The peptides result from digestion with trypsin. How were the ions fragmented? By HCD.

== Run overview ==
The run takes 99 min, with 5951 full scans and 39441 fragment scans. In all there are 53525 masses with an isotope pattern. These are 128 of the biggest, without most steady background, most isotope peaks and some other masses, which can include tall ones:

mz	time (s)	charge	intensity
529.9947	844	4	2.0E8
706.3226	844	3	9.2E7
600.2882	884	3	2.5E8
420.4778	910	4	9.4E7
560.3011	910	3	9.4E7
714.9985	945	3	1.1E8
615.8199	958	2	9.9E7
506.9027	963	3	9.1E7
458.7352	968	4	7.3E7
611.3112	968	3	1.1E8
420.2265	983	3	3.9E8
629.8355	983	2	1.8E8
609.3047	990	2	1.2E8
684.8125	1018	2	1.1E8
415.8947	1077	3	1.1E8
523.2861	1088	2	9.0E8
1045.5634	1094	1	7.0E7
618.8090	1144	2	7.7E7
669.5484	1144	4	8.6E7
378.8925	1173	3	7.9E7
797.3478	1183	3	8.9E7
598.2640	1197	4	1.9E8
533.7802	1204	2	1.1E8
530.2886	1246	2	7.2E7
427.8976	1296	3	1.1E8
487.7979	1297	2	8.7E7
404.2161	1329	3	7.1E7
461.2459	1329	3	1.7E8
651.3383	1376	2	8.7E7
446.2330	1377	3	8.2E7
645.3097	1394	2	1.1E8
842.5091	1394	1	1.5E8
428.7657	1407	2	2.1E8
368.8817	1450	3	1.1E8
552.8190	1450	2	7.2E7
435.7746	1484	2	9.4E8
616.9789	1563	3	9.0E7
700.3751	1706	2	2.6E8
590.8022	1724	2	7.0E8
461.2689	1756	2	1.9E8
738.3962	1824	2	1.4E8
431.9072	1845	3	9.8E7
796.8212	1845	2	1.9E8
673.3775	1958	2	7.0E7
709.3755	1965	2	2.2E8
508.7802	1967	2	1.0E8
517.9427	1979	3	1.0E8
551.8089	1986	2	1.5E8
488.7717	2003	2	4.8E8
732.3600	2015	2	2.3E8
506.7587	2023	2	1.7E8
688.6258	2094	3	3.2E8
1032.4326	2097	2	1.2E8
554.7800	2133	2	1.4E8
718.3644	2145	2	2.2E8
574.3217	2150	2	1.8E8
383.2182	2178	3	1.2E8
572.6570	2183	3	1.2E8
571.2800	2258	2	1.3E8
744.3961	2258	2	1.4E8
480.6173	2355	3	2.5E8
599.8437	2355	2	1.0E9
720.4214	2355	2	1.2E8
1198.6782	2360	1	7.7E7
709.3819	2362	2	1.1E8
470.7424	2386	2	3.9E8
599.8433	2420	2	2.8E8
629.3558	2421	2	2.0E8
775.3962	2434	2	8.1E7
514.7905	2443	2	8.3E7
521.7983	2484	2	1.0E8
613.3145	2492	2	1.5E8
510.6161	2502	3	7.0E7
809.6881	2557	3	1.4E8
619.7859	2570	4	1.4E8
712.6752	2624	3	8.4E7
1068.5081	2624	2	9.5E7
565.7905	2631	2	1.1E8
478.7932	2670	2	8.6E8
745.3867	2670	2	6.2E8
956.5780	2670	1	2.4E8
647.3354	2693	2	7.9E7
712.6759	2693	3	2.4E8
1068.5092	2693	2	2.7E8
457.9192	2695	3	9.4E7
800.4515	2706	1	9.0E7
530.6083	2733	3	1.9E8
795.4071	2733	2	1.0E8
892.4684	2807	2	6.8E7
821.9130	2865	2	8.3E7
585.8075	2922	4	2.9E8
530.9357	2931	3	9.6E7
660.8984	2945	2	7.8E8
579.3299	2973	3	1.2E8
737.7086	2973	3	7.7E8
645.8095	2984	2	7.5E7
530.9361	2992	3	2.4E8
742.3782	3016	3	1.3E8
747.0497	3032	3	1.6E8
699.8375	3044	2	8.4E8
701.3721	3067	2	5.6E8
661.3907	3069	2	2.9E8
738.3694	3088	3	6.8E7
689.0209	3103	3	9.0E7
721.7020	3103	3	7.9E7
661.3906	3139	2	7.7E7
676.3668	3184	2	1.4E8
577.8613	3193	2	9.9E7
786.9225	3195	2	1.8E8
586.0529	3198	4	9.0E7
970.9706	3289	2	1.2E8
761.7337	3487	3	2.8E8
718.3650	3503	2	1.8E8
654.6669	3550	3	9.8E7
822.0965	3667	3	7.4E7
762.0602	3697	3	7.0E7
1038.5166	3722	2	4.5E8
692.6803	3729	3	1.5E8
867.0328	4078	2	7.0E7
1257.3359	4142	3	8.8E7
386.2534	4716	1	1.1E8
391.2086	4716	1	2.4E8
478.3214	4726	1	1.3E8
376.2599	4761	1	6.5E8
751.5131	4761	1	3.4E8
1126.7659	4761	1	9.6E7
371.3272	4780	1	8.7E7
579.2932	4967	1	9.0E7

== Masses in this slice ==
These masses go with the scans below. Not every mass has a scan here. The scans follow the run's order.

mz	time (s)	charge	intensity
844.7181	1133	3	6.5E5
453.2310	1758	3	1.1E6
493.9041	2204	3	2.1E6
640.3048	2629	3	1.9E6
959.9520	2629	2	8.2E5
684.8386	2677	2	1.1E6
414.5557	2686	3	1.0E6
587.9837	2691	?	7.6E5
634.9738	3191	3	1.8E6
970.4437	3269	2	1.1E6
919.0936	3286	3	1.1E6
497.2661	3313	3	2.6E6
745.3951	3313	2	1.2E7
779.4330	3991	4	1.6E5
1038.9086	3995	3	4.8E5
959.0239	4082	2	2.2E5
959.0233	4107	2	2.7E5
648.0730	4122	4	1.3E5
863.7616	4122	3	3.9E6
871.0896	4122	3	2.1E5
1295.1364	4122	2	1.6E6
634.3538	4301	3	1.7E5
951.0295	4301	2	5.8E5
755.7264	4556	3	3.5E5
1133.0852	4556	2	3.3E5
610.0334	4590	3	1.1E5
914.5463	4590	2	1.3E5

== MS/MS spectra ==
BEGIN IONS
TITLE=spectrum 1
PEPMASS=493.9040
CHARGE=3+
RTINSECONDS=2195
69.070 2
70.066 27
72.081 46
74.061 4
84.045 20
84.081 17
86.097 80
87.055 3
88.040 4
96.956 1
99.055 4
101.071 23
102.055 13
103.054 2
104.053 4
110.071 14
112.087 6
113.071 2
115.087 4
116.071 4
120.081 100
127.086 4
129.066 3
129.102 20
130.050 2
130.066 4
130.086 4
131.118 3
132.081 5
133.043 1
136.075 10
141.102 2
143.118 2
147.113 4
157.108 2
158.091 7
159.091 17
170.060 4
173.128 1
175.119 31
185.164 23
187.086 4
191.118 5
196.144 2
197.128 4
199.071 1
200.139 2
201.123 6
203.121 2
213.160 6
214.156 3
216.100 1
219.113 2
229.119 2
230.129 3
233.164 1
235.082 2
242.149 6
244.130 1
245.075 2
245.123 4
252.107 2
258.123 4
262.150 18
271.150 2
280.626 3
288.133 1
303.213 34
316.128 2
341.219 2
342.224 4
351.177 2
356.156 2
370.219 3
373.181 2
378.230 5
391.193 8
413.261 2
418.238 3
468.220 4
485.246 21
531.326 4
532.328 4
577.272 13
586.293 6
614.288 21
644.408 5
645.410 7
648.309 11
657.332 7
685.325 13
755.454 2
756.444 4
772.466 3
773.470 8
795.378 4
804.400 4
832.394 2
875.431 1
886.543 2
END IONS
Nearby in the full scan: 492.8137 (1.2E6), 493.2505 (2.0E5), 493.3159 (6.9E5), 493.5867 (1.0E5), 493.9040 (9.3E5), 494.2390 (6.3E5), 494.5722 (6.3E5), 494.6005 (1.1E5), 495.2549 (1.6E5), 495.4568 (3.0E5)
Annotated peaks: y(1)+ +R 175.119, y(2)+ +S 262.150, y(3)+ +E 391.193, y(4)+ +W 577.272, y(5)+ +A 648.309, y(6)+ +F 795.378, b(3)+ +RGG 271.150, b(4)+ +V 370.219, b(5)+ +D 485.246, b(6)+ +E 614.288, b(7)+ +A 685.325, b(8)+ +F 832.394, y(1)-H2O+ 157.108, y(1)-NH3+ 158.091, y(2)-NH3+ 245.123, y(3)-H2O+ 373.181, y(4)-NH3++ 280.626, b(2)-NH3++ 99.055, b(5)-NH3+ 468.220, a(4)+ 342.224, a(6)+ 586.293, a(7)+ 657.332, a(8)+ 804.400, imm V 72.081, imm E-H2O 84.045, imm D 88.040, imm E 102.055, imm R-NH3 112.087, imm F 120.081, imm W 159.091
Top candidate: RGGVDEAFAWESR (confidence 0.99)

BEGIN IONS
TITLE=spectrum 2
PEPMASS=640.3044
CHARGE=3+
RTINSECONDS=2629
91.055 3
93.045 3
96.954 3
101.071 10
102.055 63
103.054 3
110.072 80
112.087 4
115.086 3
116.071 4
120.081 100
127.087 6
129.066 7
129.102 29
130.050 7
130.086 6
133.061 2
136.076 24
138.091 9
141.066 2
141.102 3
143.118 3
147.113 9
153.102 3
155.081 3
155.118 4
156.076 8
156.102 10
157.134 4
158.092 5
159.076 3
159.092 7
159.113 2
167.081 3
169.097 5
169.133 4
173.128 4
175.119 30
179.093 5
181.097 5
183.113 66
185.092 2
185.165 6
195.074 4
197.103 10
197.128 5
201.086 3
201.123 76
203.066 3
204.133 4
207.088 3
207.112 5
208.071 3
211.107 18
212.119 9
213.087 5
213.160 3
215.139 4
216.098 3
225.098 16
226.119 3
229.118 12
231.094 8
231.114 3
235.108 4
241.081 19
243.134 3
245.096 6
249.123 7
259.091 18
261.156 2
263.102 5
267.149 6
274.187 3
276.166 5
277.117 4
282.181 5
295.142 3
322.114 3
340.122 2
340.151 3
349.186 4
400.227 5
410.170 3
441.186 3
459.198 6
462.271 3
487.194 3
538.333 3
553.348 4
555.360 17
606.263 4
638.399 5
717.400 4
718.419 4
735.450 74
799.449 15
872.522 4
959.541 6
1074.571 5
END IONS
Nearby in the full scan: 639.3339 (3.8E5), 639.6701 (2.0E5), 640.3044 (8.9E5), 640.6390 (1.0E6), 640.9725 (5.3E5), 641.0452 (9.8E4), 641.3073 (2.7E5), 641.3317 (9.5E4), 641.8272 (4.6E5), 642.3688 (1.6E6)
Annotated peaks: y(1)+ +R 175.119, y(2)+ +V 274.187, y(5)+ +PAI 555.360, y(7)+ +PM(ox) 799.449, y(7)++ 400.227, b(2)+ +EV 229.118, y(1)-NH3+ 158.092, y(5)-NH3+ 538.333, y(6)-CH4SO+ 638.399, y(7)-CH4SO+ 735.450, y(9)-CH4SO+ 959.541, y(10)-CH4SO+ 1074.571, b(2)-H2O+ 211.107, b(3)-H2O+ 340.151, a(1)+ 102.055, a(2)+ 201.123, internal PA-CO 141.102, internal PA 169.097, internal IV-CO 185.165, internal SH-CO 197.103, internal DS 203.066, internal SH-H2O 207.088, internal IV 213.160, internal SH 225.098, internal FD-CO 235.108, internal EE-H2O 241.081, internal PM(ox) 245.096, internal EF-CO 249.123, internal EE 259.091, internal FD 263.102, internal FF-CO 267.149, internal EF 277.117, internal PAI 282.181, internal FF 295.142, internal FFD 410.170, internal FDSH 487.194, imm H 110.072, imm R-NH3 112.087, imm F 120.081
Top candidate: EVEEFFDSHPM(ox)PAIVR (confidence 0.90)

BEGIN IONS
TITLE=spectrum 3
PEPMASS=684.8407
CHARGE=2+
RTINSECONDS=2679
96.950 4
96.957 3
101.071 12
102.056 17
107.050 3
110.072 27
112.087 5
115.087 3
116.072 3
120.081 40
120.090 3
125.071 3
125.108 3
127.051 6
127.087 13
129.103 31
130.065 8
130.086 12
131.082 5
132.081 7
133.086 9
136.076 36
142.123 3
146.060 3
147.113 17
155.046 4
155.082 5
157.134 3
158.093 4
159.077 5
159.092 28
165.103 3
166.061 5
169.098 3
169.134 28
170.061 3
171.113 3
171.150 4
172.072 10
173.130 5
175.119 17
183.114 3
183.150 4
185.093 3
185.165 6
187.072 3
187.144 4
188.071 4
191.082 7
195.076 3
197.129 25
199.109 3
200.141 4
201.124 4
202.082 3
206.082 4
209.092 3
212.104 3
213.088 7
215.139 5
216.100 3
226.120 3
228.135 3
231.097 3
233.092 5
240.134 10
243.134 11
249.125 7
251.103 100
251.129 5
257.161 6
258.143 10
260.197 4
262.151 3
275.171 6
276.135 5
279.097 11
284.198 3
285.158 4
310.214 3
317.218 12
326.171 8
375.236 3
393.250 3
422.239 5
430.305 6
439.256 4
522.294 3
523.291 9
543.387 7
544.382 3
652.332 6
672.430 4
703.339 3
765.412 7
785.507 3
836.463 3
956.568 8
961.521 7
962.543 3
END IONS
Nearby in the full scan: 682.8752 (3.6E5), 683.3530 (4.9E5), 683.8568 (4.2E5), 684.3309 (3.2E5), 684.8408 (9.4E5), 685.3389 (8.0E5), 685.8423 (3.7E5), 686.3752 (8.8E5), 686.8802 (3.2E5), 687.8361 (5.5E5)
Annotated peaks: y(1)+ +K 147.113, y(2)+ +Q 275.171, y(3)+ +F 422.239, y(4)+ +T 523.291, y(5)+ +E 652.332, y(6)+ +I 765.412, b(2)+ +DY 279.097, y(1)-H2O+ 129.103, y(1)-NH3+ 130.086, y(2)-H2O+ 257.161, y(2)-NH3+ 258.143, a(2)+ 251.103, internal PVI 310.214, internal EPV 326.171, internal EPVI 439.256, imm Q 101.071, imm E 102.056, imm F 120.081, imm Y 136.076
Top candidate: DYEPVIETFQK (confidence 0.99)

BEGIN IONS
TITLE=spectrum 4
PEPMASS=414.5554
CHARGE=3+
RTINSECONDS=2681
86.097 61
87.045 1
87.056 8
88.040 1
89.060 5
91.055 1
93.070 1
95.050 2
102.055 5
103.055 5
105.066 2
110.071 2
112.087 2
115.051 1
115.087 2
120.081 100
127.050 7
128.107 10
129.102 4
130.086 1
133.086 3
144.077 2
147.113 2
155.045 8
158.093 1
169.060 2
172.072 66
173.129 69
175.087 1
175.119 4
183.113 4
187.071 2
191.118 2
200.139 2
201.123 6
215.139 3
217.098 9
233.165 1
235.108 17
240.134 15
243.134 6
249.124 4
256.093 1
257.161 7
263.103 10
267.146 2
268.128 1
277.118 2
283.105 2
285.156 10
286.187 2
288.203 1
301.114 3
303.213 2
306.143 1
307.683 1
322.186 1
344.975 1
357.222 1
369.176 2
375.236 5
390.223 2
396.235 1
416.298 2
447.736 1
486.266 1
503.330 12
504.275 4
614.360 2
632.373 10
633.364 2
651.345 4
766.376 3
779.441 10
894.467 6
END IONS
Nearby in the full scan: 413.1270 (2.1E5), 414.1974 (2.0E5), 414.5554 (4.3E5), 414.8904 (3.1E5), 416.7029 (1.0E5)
Annotated peaks: y(1)+ +K 147.113, y(2)+ +R 303.213, y(3)+ +I 416.298, y(4)+ +S 503.330, y(5)+ +E 632.373, y(6)+ +F 779.441, y(6)++ 390.223, y(7)+ +D 894.467, y(7)++ 447.736, b(2)+ +SI 201.123, y(1)-H2O+ 129.102, y(1)-NH3+ 130.086, y(2)-NH3+ 286.187, y(3)-NH3++ 200.139, y(5)-H2O+ 614.360, y(5)-H2O++ 307.683, b(2)-H2O+ 183.113, a(2)+ 173.129, internal FD-CO 235.108, internal FE-CO 249.124, internal FD 263.103, internal FE 277.118, internal SIR 357.222, internal ESIR 486.266, imm L/I 86.097, imm D 88.040, imm E 102.055, imm R-NH3 112.087, imm F 120.081
Top candidate: SIFDFESIRK (confidence 0.99)

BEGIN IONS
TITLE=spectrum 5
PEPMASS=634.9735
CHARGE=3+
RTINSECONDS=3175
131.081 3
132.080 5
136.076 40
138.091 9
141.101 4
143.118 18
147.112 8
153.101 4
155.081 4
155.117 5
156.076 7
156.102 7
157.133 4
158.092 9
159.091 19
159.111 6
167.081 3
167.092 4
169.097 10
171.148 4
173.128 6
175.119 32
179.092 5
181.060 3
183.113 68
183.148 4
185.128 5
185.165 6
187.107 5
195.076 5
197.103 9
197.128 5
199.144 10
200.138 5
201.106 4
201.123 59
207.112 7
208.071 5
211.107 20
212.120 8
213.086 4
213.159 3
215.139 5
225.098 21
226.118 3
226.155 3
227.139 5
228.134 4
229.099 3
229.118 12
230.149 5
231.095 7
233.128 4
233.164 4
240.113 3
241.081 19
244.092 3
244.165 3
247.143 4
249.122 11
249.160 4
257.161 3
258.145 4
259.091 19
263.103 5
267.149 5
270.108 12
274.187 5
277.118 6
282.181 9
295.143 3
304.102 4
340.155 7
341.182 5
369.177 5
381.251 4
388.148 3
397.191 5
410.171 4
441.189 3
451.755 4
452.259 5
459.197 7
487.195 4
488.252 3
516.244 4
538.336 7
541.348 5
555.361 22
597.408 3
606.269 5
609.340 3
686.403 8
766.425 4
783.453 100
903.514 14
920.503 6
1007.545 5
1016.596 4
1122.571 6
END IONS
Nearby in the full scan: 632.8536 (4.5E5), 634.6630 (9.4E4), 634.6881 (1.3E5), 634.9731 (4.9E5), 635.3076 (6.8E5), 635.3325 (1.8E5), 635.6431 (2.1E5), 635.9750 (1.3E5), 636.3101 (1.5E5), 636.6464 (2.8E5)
Relative to scan 2, this peptide measures about 15.99 Da lighter. Recurring here: scan 2's b(2)+, y(1)+, y(2)+ and y(5)+. Moved by the same mass: that scan's y(7)+ to 783.453.
Annotated peaks: y(1)+ +R 175.119, y(2)+ +V 274.187, y(5)+ +PAI 555.361, y(6)+ +M 686.403, y(7)+ +P 783.453, y(9)+ +SH 1007.545, y(10)+ +D 1122.571, b(2)+ +EV 229.118, y(1)-NH3+ 158.092, y(2)-NH3+ 257.161, y(5)-NH3+ 538.336, y(7)-NH3+ 766.425, b(2)-H2O+ 211.107, a(2)+ 201.123, internal PAI 282.181, internal PAIV 381.251, internal PMPA 397.191, internal FFD 410.171, internal FDSH 487.195, internal PMPAIV 609.340
Top candidate: EVEEFFDSHPMPAIVR (confidence 0.99)

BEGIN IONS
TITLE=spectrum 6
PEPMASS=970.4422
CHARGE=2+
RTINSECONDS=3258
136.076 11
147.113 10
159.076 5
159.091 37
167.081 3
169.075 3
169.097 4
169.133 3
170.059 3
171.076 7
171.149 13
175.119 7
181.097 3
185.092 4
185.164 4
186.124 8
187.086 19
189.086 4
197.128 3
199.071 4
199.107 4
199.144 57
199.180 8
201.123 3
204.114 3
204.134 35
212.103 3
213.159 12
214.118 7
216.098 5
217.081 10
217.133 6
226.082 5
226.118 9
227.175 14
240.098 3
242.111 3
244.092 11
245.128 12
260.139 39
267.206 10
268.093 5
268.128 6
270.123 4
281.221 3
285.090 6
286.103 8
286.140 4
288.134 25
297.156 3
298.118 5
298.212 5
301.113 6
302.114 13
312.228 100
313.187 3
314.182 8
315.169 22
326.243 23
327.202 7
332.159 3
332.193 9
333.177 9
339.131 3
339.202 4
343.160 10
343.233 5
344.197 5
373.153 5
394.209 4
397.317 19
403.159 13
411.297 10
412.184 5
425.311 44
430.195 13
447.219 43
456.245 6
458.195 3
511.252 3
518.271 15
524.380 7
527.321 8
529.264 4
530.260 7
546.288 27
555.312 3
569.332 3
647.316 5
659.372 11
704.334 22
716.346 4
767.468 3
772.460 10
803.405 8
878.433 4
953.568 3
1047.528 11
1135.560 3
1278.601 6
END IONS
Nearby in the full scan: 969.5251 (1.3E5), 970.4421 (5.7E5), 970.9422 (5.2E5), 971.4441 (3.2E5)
Annotated peaks: y(1)+ +K 147.113, y(2)+ +G 204.134, y(3)+ +Q 332.193, y(4)+ +W 518.271, y(5)+ +E 647.316, y(6)+ +G 704.334, y(7)+ +V 803.405, y(9)+ +PF 1047.528, y(12)+ +GSS 1278.601, b(2)+ +TW 288.134, b(3)+ +D 403.159, y(2)-H2O+ 186.124, y(3)-H2O+ 314.182, y(3)-NH3+ 315.169, b(2)-H2O+ 270.123, a(2)+ 260.139, internal SAG 216.098, internal VGE-H2O 268.128, internal VGE 286.140, internal SPF 332.159, internal PFV 344.197, internal GEW 373.153, internal PFVGE 530.260, imm W 159.091
Top candidate: TWDTSAGSSPFVGEWQGK (confidence 0.99)

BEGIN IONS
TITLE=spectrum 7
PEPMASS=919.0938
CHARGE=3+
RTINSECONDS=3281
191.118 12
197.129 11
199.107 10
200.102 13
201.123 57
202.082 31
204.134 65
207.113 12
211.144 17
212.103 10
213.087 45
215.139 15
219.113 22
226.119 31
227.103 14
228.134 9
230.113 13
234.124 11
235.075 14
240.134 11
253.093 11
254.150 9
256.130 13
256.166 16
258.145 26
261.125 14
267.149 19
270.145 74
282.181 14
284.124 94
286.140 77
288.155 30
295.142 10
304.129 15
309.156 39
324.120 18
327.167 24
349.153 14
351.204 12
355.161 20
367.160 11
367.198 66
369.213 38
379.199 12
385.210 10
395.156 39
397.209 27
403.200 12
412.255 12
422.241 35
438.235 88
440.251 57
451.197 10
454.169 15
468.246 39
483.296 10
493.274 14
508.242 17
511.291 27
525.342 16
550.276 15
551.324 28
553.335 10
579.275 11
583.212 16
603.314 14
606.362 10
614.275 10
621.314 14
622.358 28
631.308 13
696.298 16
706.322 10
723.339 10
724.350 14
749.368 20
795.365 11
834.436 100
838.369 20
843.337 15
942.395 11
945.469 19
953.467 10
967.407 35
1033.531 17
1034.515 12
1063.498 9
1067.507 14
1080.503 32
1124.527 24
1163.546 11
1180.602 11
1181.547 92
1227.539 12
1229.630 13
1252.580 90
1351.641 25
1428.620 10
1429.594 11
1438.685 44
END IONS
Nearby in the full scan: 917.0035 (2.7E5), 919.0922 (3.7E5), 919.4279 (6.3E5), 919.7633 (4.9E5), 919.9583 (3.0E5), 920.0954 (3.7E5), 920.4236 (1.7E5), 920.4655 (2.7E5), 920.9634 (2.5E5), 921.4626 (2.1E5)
Annotated peaks: y(2)+ +GK 204.134, y(3)+ +Y 367.198, y(4)+ +A 438.235, y(5)+ +L 551.324, y(6)+ +A 622.358, y(8)+ +PD 834.436, y(10)+ +AQ 1033.531, y(11)+ +F 1180.602, b(3)+ +GEV 286.140, b(4)+ +V 385.210, b(7)+ +SNH 723.339, b(8)+ +D 838.369, b(9)+ +E 967.407, b(10)+ +L 1080.503, b(11)+ +M(ox) 1227.539, b(11)++ 614.275, b(13)+ +SN 1428.620, y(9)-NH3+ 945.469, b(7)-NH3+ 706.322, a(3)+ 258.145, internal ALA 256.166, internal PDA 284.124, internal SNF 349.153, internal PDAL 397.209, internal SNHD 454.169, internal PDALA 468.246, internal PDALAY 631.308
Top candidate: GEVVSNHDELM(ox)SNFFAQPDALAYGK (confidence 0.99)
Probable second peptide in the scan: SISISVAGGGGGFGAAGGFGGR [z=2] - b(2)+ 201.123, b(3)+ 288.155, y(6)+ 550.276, y(7)+ 621.314, y(9)+ 749.368, y(11)+ 953.467, y(13)+ 1067.507, y(14)+ 1124.527, y(15)+ 1181.547, y(16)+ 1252.580, y(18)+ 1438.685

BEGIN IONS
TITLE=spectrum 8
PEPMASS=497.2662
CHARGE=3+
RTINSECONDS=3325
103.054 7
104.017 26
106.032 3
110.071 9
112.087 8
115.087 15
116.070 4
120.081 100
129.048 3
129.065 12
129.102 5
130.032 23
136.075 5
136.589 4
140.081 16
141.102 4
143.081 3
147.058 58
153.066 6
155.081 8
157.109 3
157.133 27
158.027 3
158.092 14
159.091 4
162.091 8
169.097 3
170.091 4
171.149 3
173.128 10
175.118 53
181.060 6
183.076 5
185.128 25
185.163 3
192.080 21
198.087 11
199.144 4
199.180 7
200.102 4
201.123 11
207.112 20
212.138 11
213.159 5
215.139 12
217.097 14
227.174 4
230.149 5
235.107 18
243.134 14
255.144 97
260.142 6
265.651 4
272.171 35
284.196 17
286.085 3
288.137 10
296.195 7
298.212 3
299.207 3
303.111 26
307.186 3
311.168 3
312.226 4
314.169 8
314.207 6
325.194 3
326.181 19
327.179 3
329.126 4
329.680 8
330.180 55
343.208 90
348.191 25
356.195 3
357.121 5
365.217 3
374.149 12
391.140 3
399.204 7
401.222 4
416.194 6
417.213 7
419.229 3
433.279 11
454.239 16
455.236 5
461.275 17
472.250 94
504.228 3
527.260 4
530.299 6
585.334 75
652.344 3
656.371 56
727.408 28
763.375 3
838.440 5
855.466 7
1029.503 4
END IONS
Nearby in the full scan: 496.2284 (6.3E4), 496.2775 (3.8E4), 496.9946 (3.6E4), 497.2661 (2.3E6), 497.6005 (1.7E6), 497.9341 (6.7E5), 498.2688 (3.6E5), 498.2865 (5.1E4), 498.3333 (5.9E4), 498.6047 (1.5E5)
Annotated peaks: y(1)+ +R 175.118, y(2)+ +P 272.171, y(2)++ 136.589, y(3)+ +A 343.208, y(4)+ +E 472.250, y(5)+ +L 585.334, y(6)+ +A 656.371, y(7)+ +A 727.408, y(8)+ +Q 855.466, y(9)+ +C(pam) 1029.503, b(2)+ +FS 235.107, b(3)+ +L 348.191, b(4)+ +L 461.275, b(6)+ +C(pam)Q 763.375, y(1)-H2O+ 157.109, y(1)-NH3+ 158.092, y(2)-NH3+ 255.144, y(3)-NH3+ 326.181, y(4)-H2O+ 454.239, y(8)-NH3+ 838.440, y(8)-H2O++ 419.229, b(2)-H2O+ 217.097, b(3)-H2O+ 330.180, a(2)+ 207.112, a(4)+ 433.279, internal AA-CO 115.087, internal AP-CO 141.102, internal AA 143.081, internal AL-CO 157.133, internal AP 169.097, internal SL-CO 173.128, internal AL 185.128, internal LL-CO 199.180, internal QA 200.102, internal SL 201.123, internal LE-CO 215.139, internal LL 227.174, internal LE 243.134, internal LC(pam)-CO 260.142, internal LC(pam) 288.137, internal SLL-H2O 296.195, internal C(pam)Q 303.111, internal ALE 314.169, internal SLL 314.207, internal C(pam)QA 374.149, internal LLC(pam) 401.222, internal LC(pam)Q 416.194, imm R-NH3 112.087, imm F 120.081
Top candidate: FSLLC(pam)QAALEAPR (confidence 0.90)

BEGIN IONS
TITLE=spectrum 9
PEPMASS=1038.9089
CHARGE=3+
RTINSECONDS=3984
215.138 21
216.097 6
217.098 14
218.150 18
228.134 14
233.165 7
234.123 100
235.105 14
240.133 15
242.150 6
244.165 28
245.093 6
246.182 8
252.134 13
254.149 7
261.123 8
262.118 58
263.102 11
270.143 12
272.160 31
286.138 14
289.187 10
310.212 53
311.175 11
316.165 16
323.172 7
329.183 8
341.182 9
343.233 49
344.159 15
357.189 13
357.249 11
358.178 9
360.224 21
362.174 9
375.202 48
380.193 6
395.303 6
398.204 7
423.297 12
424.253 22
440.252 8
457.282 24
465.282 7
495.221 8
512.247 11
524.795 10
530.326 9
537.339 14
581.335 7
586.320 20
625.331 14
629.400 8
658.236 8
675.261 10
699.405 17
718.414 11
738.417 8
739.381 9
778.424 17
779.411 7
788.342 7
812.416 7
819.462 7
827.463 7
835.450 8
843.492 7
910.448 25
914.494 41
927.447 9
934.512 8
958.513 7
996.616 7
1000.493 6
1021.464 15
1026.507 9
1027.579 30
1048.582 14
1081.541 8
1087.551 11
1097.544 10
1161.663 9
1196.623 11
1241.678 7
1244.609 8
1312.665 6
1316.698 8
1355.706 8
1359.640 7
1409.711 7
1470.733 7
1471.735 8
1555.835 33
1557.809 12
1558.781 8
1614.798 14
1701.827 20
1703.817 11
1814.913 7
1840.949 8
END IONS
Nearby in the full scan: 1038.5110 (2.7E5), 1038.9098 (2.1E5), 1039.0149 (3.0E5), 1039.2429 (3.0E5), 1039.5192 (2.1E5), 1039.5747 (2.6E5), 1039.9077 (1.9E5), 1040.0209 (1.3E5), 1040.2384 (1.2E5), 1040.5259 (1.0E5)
Annotated peaks: y(2)+ +AK 218.150, y(3)+ +A 289.187, y(4)+ +A 360.224, y(6)+ +AV 530.326, y(7)+ +V 629.400, y(9)+ +VD 843.492, y(10)+ +D 958.513, y(11)+ +E 1087.551, y(13)+ +TK 1316.698, y(16)+ +PAA 1555.835, y(16)++ 778.424, y(19)+ +GDI 1840.949, b(3)+ +IPV 310.212, b(4)+ +I 423.297, b(5)+ +N 537.339, b(10)+ 1048.582, b(11)+ +I 1161.663, y(3)-NH3+ 272.160, y(24)-H2O++ 1196.623, a(4)+ 395.303, internal PAA 240.133, internal AVA 242.150, internal PAT-H2O 252.134, internal PAT 270.143, internal IGD 286.138, internal PAAT 341.182, internal TQN 344.159, internal PATQ 398.204, internal PVIN 424.253, internal PATQN 512.247, internal PATQNI 625.331
Top candidate: IPVINPATQNIIGDIPAATKEDVDVAVAAAK (confidence 0.99)
Probable second peptide in the scan: NFLSGSDDNVISQIENPVK [z=2] - y(2)+ 246.182, b(2)+ 262.118, y(3)+ 343.233, b(3)+ 375.202, y(5)+ 586.320, y(6)+ 699.405, y(7)+ 827.463, y(8)+ 914.494, y(9)+ 1027.579, y(13)+ 1470.733, y(15)+ 1614.798, y(16)+ 1701.827, y(17)+ 1814.913

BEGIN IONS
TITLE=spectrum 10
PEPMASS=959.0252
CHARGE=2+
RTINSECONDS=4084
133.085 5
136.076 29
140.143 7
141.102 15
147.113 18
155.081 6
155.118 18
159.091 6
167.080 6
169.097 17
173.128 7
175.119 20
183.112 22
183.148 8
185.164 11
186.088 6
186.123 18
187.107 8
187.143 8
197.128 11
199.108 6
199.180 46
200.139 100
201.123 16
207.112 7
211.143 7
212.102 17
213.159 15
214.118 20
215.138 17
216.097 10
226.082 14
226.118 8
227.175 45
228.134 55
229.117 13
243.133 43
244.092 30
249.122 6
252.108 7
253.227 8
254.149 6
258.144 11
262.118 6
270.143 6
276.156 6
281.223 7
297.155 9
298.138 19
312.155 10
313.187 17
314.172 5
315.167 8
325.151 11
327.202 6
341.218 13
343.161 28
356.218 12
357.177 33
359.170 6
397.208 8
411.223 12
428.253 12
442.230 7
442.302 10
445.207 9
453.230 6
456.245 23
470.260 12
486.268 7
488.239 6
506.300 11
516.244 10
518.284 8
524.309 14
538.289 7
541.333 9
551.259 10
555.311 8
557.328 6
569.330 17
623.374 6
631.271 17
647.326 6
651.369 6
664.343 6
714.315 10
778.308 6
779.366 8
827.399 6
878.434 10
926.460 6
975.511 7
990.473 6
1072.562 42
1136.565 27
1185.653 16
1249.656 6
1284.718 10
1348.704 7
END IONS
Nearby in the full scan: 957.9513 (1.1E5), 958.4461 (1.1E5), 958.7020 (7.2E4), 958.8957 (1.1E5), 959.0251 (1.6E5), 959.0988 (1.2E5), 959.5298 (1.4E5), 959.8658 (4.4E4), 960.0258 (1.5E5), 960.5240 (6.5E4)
Annotated peaks: y(1)+ +K 147.113, y(4)+ +M(ox)LV 506.300, y(10)+ 1136.565, y(11)+ +L 1249.656, b(2)+ +IL 227.175, b(3)+ +E 356.218, b(4)+ +N 470.260, b(5)+ +V 569.330, y(4)-CH4SO+ 442.302, y(5)-CH4SO+ 557.328, y(9)-CH4SO+ 975.511, y(10)-CH4SO+ 1072.562, y(11)-CH4SO+ 1185.653, y(12)-CH4SO+ 1284.718, b(4)-NH3+ 453.230, b(6)-NH3+ 651.369, a(2)+ 199.180, a(5)+ 541.333
Top candidate: ILENVVLPAEFADM(ox)LVK (confidence 0.99)

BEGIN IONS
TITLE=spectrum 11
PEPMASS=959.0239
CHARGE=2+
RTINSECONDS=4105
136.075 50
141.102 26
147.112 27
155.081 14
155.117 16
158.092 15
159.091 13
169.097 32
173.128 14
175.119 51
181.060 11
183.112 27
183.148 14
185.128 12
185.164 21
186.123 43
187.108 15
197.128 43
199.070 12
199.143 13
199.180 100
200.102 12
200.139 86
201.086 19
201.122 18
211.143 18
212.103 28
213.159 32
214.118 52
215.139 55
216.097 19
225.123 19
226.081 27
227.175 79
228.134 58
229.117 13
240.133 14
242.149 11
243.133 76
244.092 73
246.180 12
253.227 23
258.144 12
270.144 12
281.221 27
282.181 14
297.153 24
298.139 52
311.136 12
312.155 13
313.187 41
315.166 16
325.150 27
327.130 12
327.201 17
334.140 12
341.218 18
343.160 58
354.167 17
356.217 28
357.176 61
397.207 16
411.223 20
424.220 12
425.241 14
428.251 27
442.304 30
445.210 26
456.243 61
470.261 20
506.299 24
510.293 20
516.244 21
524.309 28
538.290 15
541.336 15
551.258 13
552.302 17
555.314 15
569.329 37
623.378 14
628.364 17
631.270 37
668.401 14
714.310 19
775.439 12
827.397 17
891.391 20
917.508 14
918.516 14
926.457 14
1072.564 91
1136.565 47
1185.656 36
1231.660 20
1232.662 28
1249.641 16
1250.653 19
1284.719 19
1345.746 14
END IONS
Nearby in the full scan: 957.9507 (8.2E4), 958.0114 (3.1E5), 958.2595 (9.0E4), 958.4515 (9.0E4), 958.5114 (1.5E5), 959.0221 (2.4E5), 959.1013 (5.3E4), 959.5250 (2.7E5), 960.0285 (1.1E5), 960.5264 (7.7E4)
Same precursor as scan 10 and at about the same time. Shared peaks include that scan's b(2)+, b(3)+, b(4)+, b(5)+, y(1)+, y(4)+, y(10)+ and y(11)+.
Annotated peaks: y(1)+ +K 147.112, y(2)+ +V 246.180, y(4)+ +M(ox)L 506.299, y(10)+ 1136.565, y(11)+ +L 1249.641, b(2)+ +IL 227.175, b(3)+ +E 356.217, b(4)+ +N 470.261, b(5)+ +V 569.329, b(6)+ +V 668.401, y(4)-CH4SO+ 442.304, y(6)-CH4SO+ 628.364, y(10)-CH4SO+ 1072.564, y(11)-CH4SO+ 1185.656, y(12)-CH4SO+ 1284.719, b(5)-NH3+ 552.302, a(2)+ 199.180, a(5)+ 541.336, y(11)+ isotope 1250.653
Top candidate: ILENVVLPAEFADM(ox)LVK (confidence 0.99)

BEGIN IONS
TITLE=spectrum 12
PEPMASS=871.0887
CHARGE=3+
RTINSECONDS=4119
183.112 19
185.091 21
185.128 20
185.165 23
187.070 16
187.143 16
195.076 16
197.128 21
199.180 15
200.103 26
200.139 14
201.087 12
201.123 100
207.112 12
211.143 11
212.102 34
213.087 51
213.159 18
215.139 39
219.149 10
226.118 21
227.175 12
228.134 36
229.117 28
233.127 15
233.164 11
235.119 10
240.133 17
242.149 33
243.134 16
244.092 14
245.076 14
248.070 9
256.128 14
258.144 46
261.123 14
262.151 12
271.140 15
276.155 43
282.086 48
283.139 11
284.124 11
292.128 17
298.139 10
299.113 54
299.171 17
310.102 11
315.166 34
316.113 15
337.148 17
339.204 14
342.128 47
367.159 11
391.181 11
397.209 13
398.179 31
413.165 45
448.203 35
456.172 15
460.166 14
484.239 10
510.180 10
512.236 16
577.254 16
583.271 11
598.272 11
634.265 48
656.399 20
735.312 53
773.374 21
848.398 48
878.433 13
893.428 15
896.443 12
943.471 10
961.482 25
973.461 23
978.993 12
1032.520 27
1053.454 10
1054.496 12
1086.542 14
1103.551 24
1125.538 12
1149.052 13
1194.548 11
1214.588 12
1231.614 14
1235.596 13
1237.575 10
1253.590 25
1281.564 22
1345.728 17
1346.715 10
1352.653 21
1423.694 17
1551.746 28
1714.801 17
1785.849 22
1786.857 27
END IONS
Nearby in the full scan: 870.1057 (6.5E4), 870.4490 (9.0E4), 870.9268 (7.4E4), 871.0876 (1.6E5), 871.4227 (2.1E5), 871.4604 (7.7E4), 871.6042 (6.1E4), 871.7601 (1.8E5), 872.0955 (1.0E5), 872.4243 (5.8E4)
Annotated peaks: no assignments
Top candidate: unassigned

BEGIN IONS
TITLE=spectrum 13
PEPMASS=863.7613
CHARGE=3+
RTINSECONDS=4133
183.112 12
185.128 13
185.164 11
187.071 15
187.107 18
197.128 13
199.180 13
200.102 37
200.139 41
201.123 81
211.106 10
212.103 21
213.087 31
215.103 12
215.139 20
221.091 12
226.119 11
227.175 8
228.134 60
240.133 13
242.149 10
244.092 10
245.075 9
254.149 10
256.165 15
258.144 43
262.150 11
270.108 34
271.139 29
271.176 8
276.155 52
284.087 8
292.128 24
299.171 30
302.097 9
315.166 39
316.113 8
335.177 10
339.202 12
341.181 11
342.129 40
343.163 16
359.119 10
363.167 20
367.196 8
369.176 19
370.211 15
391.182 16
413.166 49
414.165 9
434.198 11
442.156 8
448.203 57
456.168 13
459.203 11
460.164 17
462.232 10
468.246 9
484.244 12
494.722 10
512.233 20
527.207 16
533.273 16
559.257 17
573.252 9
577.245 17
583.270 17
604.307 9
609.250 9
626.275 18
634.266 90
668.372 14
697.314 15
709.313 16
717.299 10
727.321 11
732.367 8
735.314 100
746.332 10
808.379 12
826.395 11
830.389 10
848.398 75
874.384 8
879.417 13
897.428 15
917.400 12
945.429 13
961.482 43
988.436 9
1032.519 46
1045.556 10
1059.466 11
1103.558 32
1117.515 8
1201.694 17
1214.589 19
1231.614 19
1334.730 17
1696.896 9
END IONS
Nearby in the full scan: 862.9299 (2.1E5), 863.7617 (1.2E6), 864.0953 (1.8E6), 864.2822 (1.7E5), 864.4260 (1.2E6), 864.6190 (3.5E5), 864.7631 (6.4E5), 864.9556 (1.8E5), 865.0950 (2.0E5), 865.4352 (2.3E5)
Annotated peaks: y(2)+ +EK 276.155, y(3)+ +D 391.182, y(4)+ +G 448.203, y(5)+ +E 577.245, y(6)+ +G 634.266, y(7)+ +T 735.314, y(8)+ +L 848.398, y(9)+ +I 961.482, y(10)+ +A 1032.519, y(11)+ +A 1103.558, y(12)+ +Q 1231.614, b(2)+ +SI 201.123, b(3)+ +N 315.166, b(7)+ 727.321, b(8)+ +V 826.395, b(9)+ +A 897.428, b(11)+ +YG 1117.515, y(2)-H2O+ 258.144, y(7)-H2O+ 717.299, y(8)-H2O+ 830.389, y(12)-NH3+ 1214.589, b(2)-H2O+ 183.112, b(7)-H2O+ 709.313, b(8)-H2O+ 808.379, b(9)-H2O+ 879.417, internal AI 185.128, internal GE 187.071, internal LT-H2O 197.128, internal IL-CO 199.180, internal QA 200.102, internal IN-CO 200.139, internal NP 212.103, internal PD 213.087, internal LT 215.139, internal YG 221.091, internal IL 227.175, internal IN 228.134, internal AVA 242.149, internal GEG 244.092, internal DE 245.075, internal AAI 256.165, internal QAA 271.139, internal EGD-H2O 284.087, internal AYG 292.128, internal AVQ 299.171, internal EGD 302.097, internal DEA 316.113, internal PDE 342.129, internal GEGD 359.119, internal AYGA 363.167, internal PDEA 413.166, internal NPDE 456.168, internal PDEAV 512.233, internal PDEAVA 583.270
Top candidate: SINPDEAVAYGAAVQAAILTGEGDEK (confidence 0.99)

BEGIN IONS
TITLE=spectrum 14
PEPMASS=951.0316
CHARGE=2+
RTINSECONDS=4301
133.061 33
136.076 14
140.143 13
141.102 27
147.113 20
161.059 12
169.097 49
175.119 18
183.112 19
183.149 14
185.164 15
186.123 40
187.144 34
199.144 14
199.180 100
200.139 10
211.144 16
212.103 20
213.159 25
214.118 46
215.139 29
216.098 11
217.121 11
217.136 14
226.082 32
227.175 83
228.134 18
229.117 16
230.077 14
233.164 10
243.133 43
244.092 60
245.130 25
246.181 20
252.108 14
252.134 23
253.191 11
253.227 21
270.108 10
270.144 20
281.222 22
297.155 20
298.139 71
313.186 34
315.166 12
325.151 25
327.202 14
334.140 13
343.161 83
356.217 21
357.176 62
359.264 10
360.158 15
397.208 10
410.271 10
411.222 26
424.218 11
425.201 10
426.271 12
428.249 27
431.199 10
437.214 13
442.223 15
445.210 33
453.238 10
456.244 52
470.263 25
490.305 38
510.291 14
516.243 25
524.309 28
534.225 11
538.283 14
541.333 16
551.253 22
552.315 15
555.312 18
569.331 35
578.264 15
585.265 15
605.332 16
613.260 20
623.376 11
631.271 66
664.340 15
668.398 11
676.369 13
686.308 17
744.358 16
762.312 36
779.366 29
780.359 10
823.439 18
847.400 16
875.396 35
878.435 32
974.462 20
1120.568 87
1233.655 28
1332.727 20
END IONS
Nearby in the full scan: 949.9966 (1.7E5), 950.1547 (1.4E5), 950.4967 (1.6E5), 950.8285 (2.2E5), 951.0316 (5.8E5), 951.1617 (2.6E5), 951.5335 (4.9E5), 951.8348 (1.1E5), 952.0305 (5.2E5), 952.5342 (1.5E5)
Relative to scan 11, this peptide measures about 15.98 Da lighter. The peaks in common include that scan's b(2)+, b(3)+, b(4)+, b(5)+, b(6)+, y(1)+ and y(2)+. Shifted by that mass: that scan's y(4)+ to 490.305, y(10)+ to 1120.568, y(11)+ to 1233.655.
Annotated peaks: y(1)+ +K 147.113, y(2)+ +V 246.181, y(3)+ +L 359.264, y(4)+ +M 490.305, y(5)+ +D 605.332, y(6)+ +A 676.369, y(7)+ +F 823.439, y(10)+ +PAE 1120.568, y(11)+ +L 1233.655, y(12)+ +V 1332.727, b(2)+ +IL 227.175, b(3)+ +E 356.217, b(4)+ +N 470.263, b(5)+ +V 569.331, b(6)+ +V 668.398, b(4)-NH3+ 453.238, a(2)+ 199.180, a(5)+ 541.333, internal PAE 298.139, internal NVV 313.186, internal ENV-H2O 325.151, internal FAD 334.140, internal ENV 343.161, internal LEN 357.176, internal DML 360.158, internal LPAE 411.222, internal NVVL 426.271, internal PAEF 445.210, internal LENV 456.244, internal PAEFA 516.243, internal PAEFAD 631.271
Top candidate: ILENVVLPAEFADMLVK (confidence 0.90)

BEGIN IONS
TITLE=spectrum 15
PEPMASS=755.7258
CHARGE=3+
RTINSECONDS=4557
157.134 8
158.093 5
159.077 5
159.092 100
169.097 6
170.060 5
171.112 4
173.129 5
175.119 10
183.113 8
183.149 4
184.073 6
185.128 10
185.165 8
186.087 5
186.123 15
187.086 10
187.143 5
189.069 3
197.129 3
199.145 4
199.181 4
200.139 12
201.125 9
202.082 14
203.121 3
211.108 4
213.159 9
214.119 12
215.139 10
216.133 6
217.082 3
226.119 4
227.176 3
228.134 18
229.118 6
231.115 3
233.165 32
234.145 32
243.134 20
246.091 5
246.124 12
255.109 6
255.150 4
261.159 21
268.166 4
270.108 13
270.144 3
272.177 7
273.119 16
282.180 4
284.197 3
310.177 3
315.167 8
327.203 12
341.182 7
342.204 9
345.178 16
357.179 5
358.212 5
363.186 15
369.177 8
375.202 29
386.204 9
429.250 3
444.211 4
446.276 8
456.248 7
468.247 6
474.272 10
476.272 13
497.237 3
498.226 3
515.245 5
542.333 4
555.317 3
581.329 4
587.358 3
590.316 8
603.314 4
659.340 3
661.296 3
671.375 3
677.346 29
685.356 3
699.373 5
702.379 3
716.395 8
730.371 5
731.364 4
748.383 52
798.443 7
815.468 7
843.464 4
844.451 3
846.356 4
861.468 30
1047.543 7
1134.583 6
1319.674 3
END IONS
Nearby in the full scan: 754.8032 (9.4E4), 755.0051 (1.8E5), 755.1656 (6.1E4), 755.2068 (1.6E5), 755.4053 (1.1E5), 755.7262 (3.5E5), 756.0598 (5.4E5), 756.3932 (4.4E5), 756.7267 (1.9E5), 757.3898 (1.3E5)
Annotated peaks: y(2)+ +SK 234.145, y(3)+ +E 363.186, y(4)+ +L 476.272, y(5)+ +N 590.316, y(6)+ +S 677.346, y(7)+ +A 748.383, y(8)+ +L 861.468, y(9)+ +W 1047.543, y(10)+ +S 1134.583, y(11)++ +A 603.314, y(13)+ +GG 1319.674, b(2)+ +FL 261.159, b(3)+ +N 375.202, b(4)+ +V 474.272, b(5)+ +L 587.358, b(6)+ +E 716.395, b(7)+ +V 815.468, y(2)-H2O+ 216.133, y(3)-H2O+ 345.178, y(6)-H2O+ 659.340, y(7)-H2O+ 730.371, y(7)-NH3+ 731.364, y(8)-H2O+ 843.464, y(8)-NH3+ 844.451, b(6)-NH3+ 699.373, b(7)-NH3+ 798.443, a(2)+ 233.165, a(4)+ 446.276, internal LA-CO 157.134, internal AS 159.077, internal SN-H2O 184.073, internal LA 185.128, internal VL-CO 185.165, internal GGA 186.087, internal NV-CO 186.123, internal MG 189.069, internal LN-CO 200.139, internal EV-CO 201.125, internal SN 202.082, internal VM-CO 203.121, internal EV-H2O 211.108, internal VL 213.159, internal NV 214.119, internal LE-CO 215.139, internal ES 217.082, internal LN 228.134, internal EV 229.118, internal VM 231.115, internal LE 243.134, internal MGG 246.091, internal ASN-H2O 255.109, internal ASN 273.119, internal SNL 315.167, internal LNV 327.203, internal VLE 342.204, internal NLE 357.179, internal LASN 386.204, internal SNLE 444.211, internal NVLE 456.248, imm W 159.092
Top candidate: FLNVLEVMGGASWLASNLESK (confidence 0.99)

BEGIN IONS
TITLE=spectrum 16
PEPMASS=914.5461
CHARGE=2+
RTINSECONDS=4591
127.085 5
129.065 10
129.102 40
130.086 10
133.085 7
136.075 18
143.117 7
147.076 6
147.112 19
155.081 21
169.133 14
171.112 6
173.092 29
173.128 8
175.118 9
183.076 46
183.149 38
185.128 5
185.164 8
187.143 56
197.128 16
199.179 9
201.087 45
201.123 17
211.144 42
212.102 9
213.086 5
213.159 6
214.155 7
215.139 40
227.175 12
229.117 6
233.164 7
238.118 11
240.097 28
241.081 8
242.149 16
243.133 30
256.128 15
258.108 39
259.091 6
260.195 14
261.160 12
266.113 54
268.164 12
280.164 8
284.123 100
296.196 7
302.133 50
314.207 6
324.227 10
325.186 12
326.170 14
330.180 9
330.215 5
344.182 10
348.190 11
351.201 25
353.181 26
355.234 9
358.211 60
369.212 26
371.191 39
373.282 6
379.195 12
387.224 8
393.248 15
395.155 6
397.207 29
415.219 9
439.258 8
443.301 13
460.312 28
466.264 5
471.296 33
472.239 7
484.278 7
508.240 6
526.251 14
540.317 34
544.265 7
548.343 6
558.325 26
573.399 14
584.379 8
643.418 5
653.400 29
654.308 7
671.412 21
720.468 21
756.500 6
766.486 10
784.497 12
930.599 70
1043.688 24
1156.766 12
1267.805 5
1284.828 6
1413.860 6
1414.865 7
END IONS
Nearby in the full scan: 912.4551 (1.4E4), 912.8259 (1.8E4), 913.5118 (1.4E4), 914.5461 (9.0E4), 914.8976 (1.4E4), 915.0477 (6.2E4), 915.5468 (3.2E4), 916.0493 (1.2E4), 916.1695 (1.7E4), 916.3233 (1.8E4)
Annotated peaks: y(1)+ +K 147.112, y(2)+ +L 260.195, y(3)+ +L 373.282, y(4)+ +S 460.312, y(5)+ +L 573.399, y(6)+ +F 720.468, y(8)+ +PI 930.599, y(9)+ +L 1043.688, y(10)+ +L 1156.766, y(11)+ +Q 1284.828, y(12)+ +E 1413.860, b(2)+ +EA 201.087, b(3)+ +T 302.133, b(4)+ +I 415.219, b(5)+ +E 544.265, y(1)-H2O+ 129.102, y(1)-NH3+ 130.086, y(11)-NH3+ 1267.805, b(2)-H2O+ 183.076, b(3)-H2O+ 284.123, b(4)-H2O+ 397.207, b(5)-H2O+ 526.251, b(6)-H2O+ 654.308, a(2)+ 173.092, a(4)+ 387.224, internal LSL-H2O 296.196, internal LSL 314.207, internal LLP 324.227, internal TIE-H2O 326.170, internal FLS-H2O 330.180, internal TIE 344.182, internal FLS 348.190, internal IEQ-H2O 353.181, internal QLL 355.234, internal PIF 358.211, internal IEQ 371.191, internal LPIF 471.296, internal TIEQ 472.239, internal IEQL 484.278, internal PIFLS 558.325, internal PIFLSL 671.412, y(12)+ isotope 1414.865
Top candidate: EATIEQLLPIFLSLLK (confidence 0.99)

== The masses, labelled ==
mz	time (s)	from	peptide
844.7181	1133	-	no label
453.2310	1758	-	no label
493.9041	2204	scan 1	RGGVDEAFAWESR
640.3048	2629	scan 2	EVEEFFDSHPM(ox)PAIVR
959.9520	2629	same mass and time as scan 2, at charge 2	EVEEFFDSHPM(ox)PAIVR
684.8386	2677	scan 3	DYEPVIETFQK
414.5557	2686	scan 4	SIFDFESIRK
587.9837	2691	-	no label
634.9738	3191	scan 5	EVEEFFDSHPMPAIVR
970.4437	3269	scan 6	TWDTSAGSSPFVGEWQGK
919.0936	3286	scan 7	GEVVSNHDELM(ox)SNFFAQPDALAYGK
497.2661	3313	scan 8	FSLLC(pam)QAALEAPR
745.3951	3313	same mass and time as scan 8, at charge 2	FSLLC(pam)QAALEAPR
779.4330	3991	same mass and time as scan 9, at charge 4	IPVINPATQNIIGDIPAATKEDVDVAVAAAK
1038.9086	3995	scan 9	IPVINPATQNIIGDIPAATKEDVDVAVAAAK
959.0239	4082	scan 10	ILENVVLPAEFADM(ox)LVK
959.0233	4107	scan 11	ILENVVLPAEFADM(ox)LVK
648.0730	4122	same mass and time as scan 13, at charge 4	SINPDEAVAYGAAVQAAILTGEGDEK
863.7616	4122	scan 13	SINPDEAVAYGAAVQAAILTGEGDEK
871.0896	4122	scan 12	no label
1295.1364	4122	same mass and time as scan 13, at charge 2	SINPDEAVAYGAAVQAAILTGEGDEK
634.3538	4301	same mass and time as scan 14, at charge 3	ILENVVLPAEFADMLVK
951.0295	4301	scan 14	ILENVVLPAEFADMLVK
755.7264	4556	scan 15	FLNVLEVMGGASWLASNLESK
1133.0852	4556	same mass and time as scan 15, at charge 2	FLNVLEVMGGASWLASNLESK
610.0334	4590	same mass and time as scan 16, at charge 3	EATIEQLLPIFLSLLK
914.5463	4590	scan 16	EATIEQLLPIFLSLLK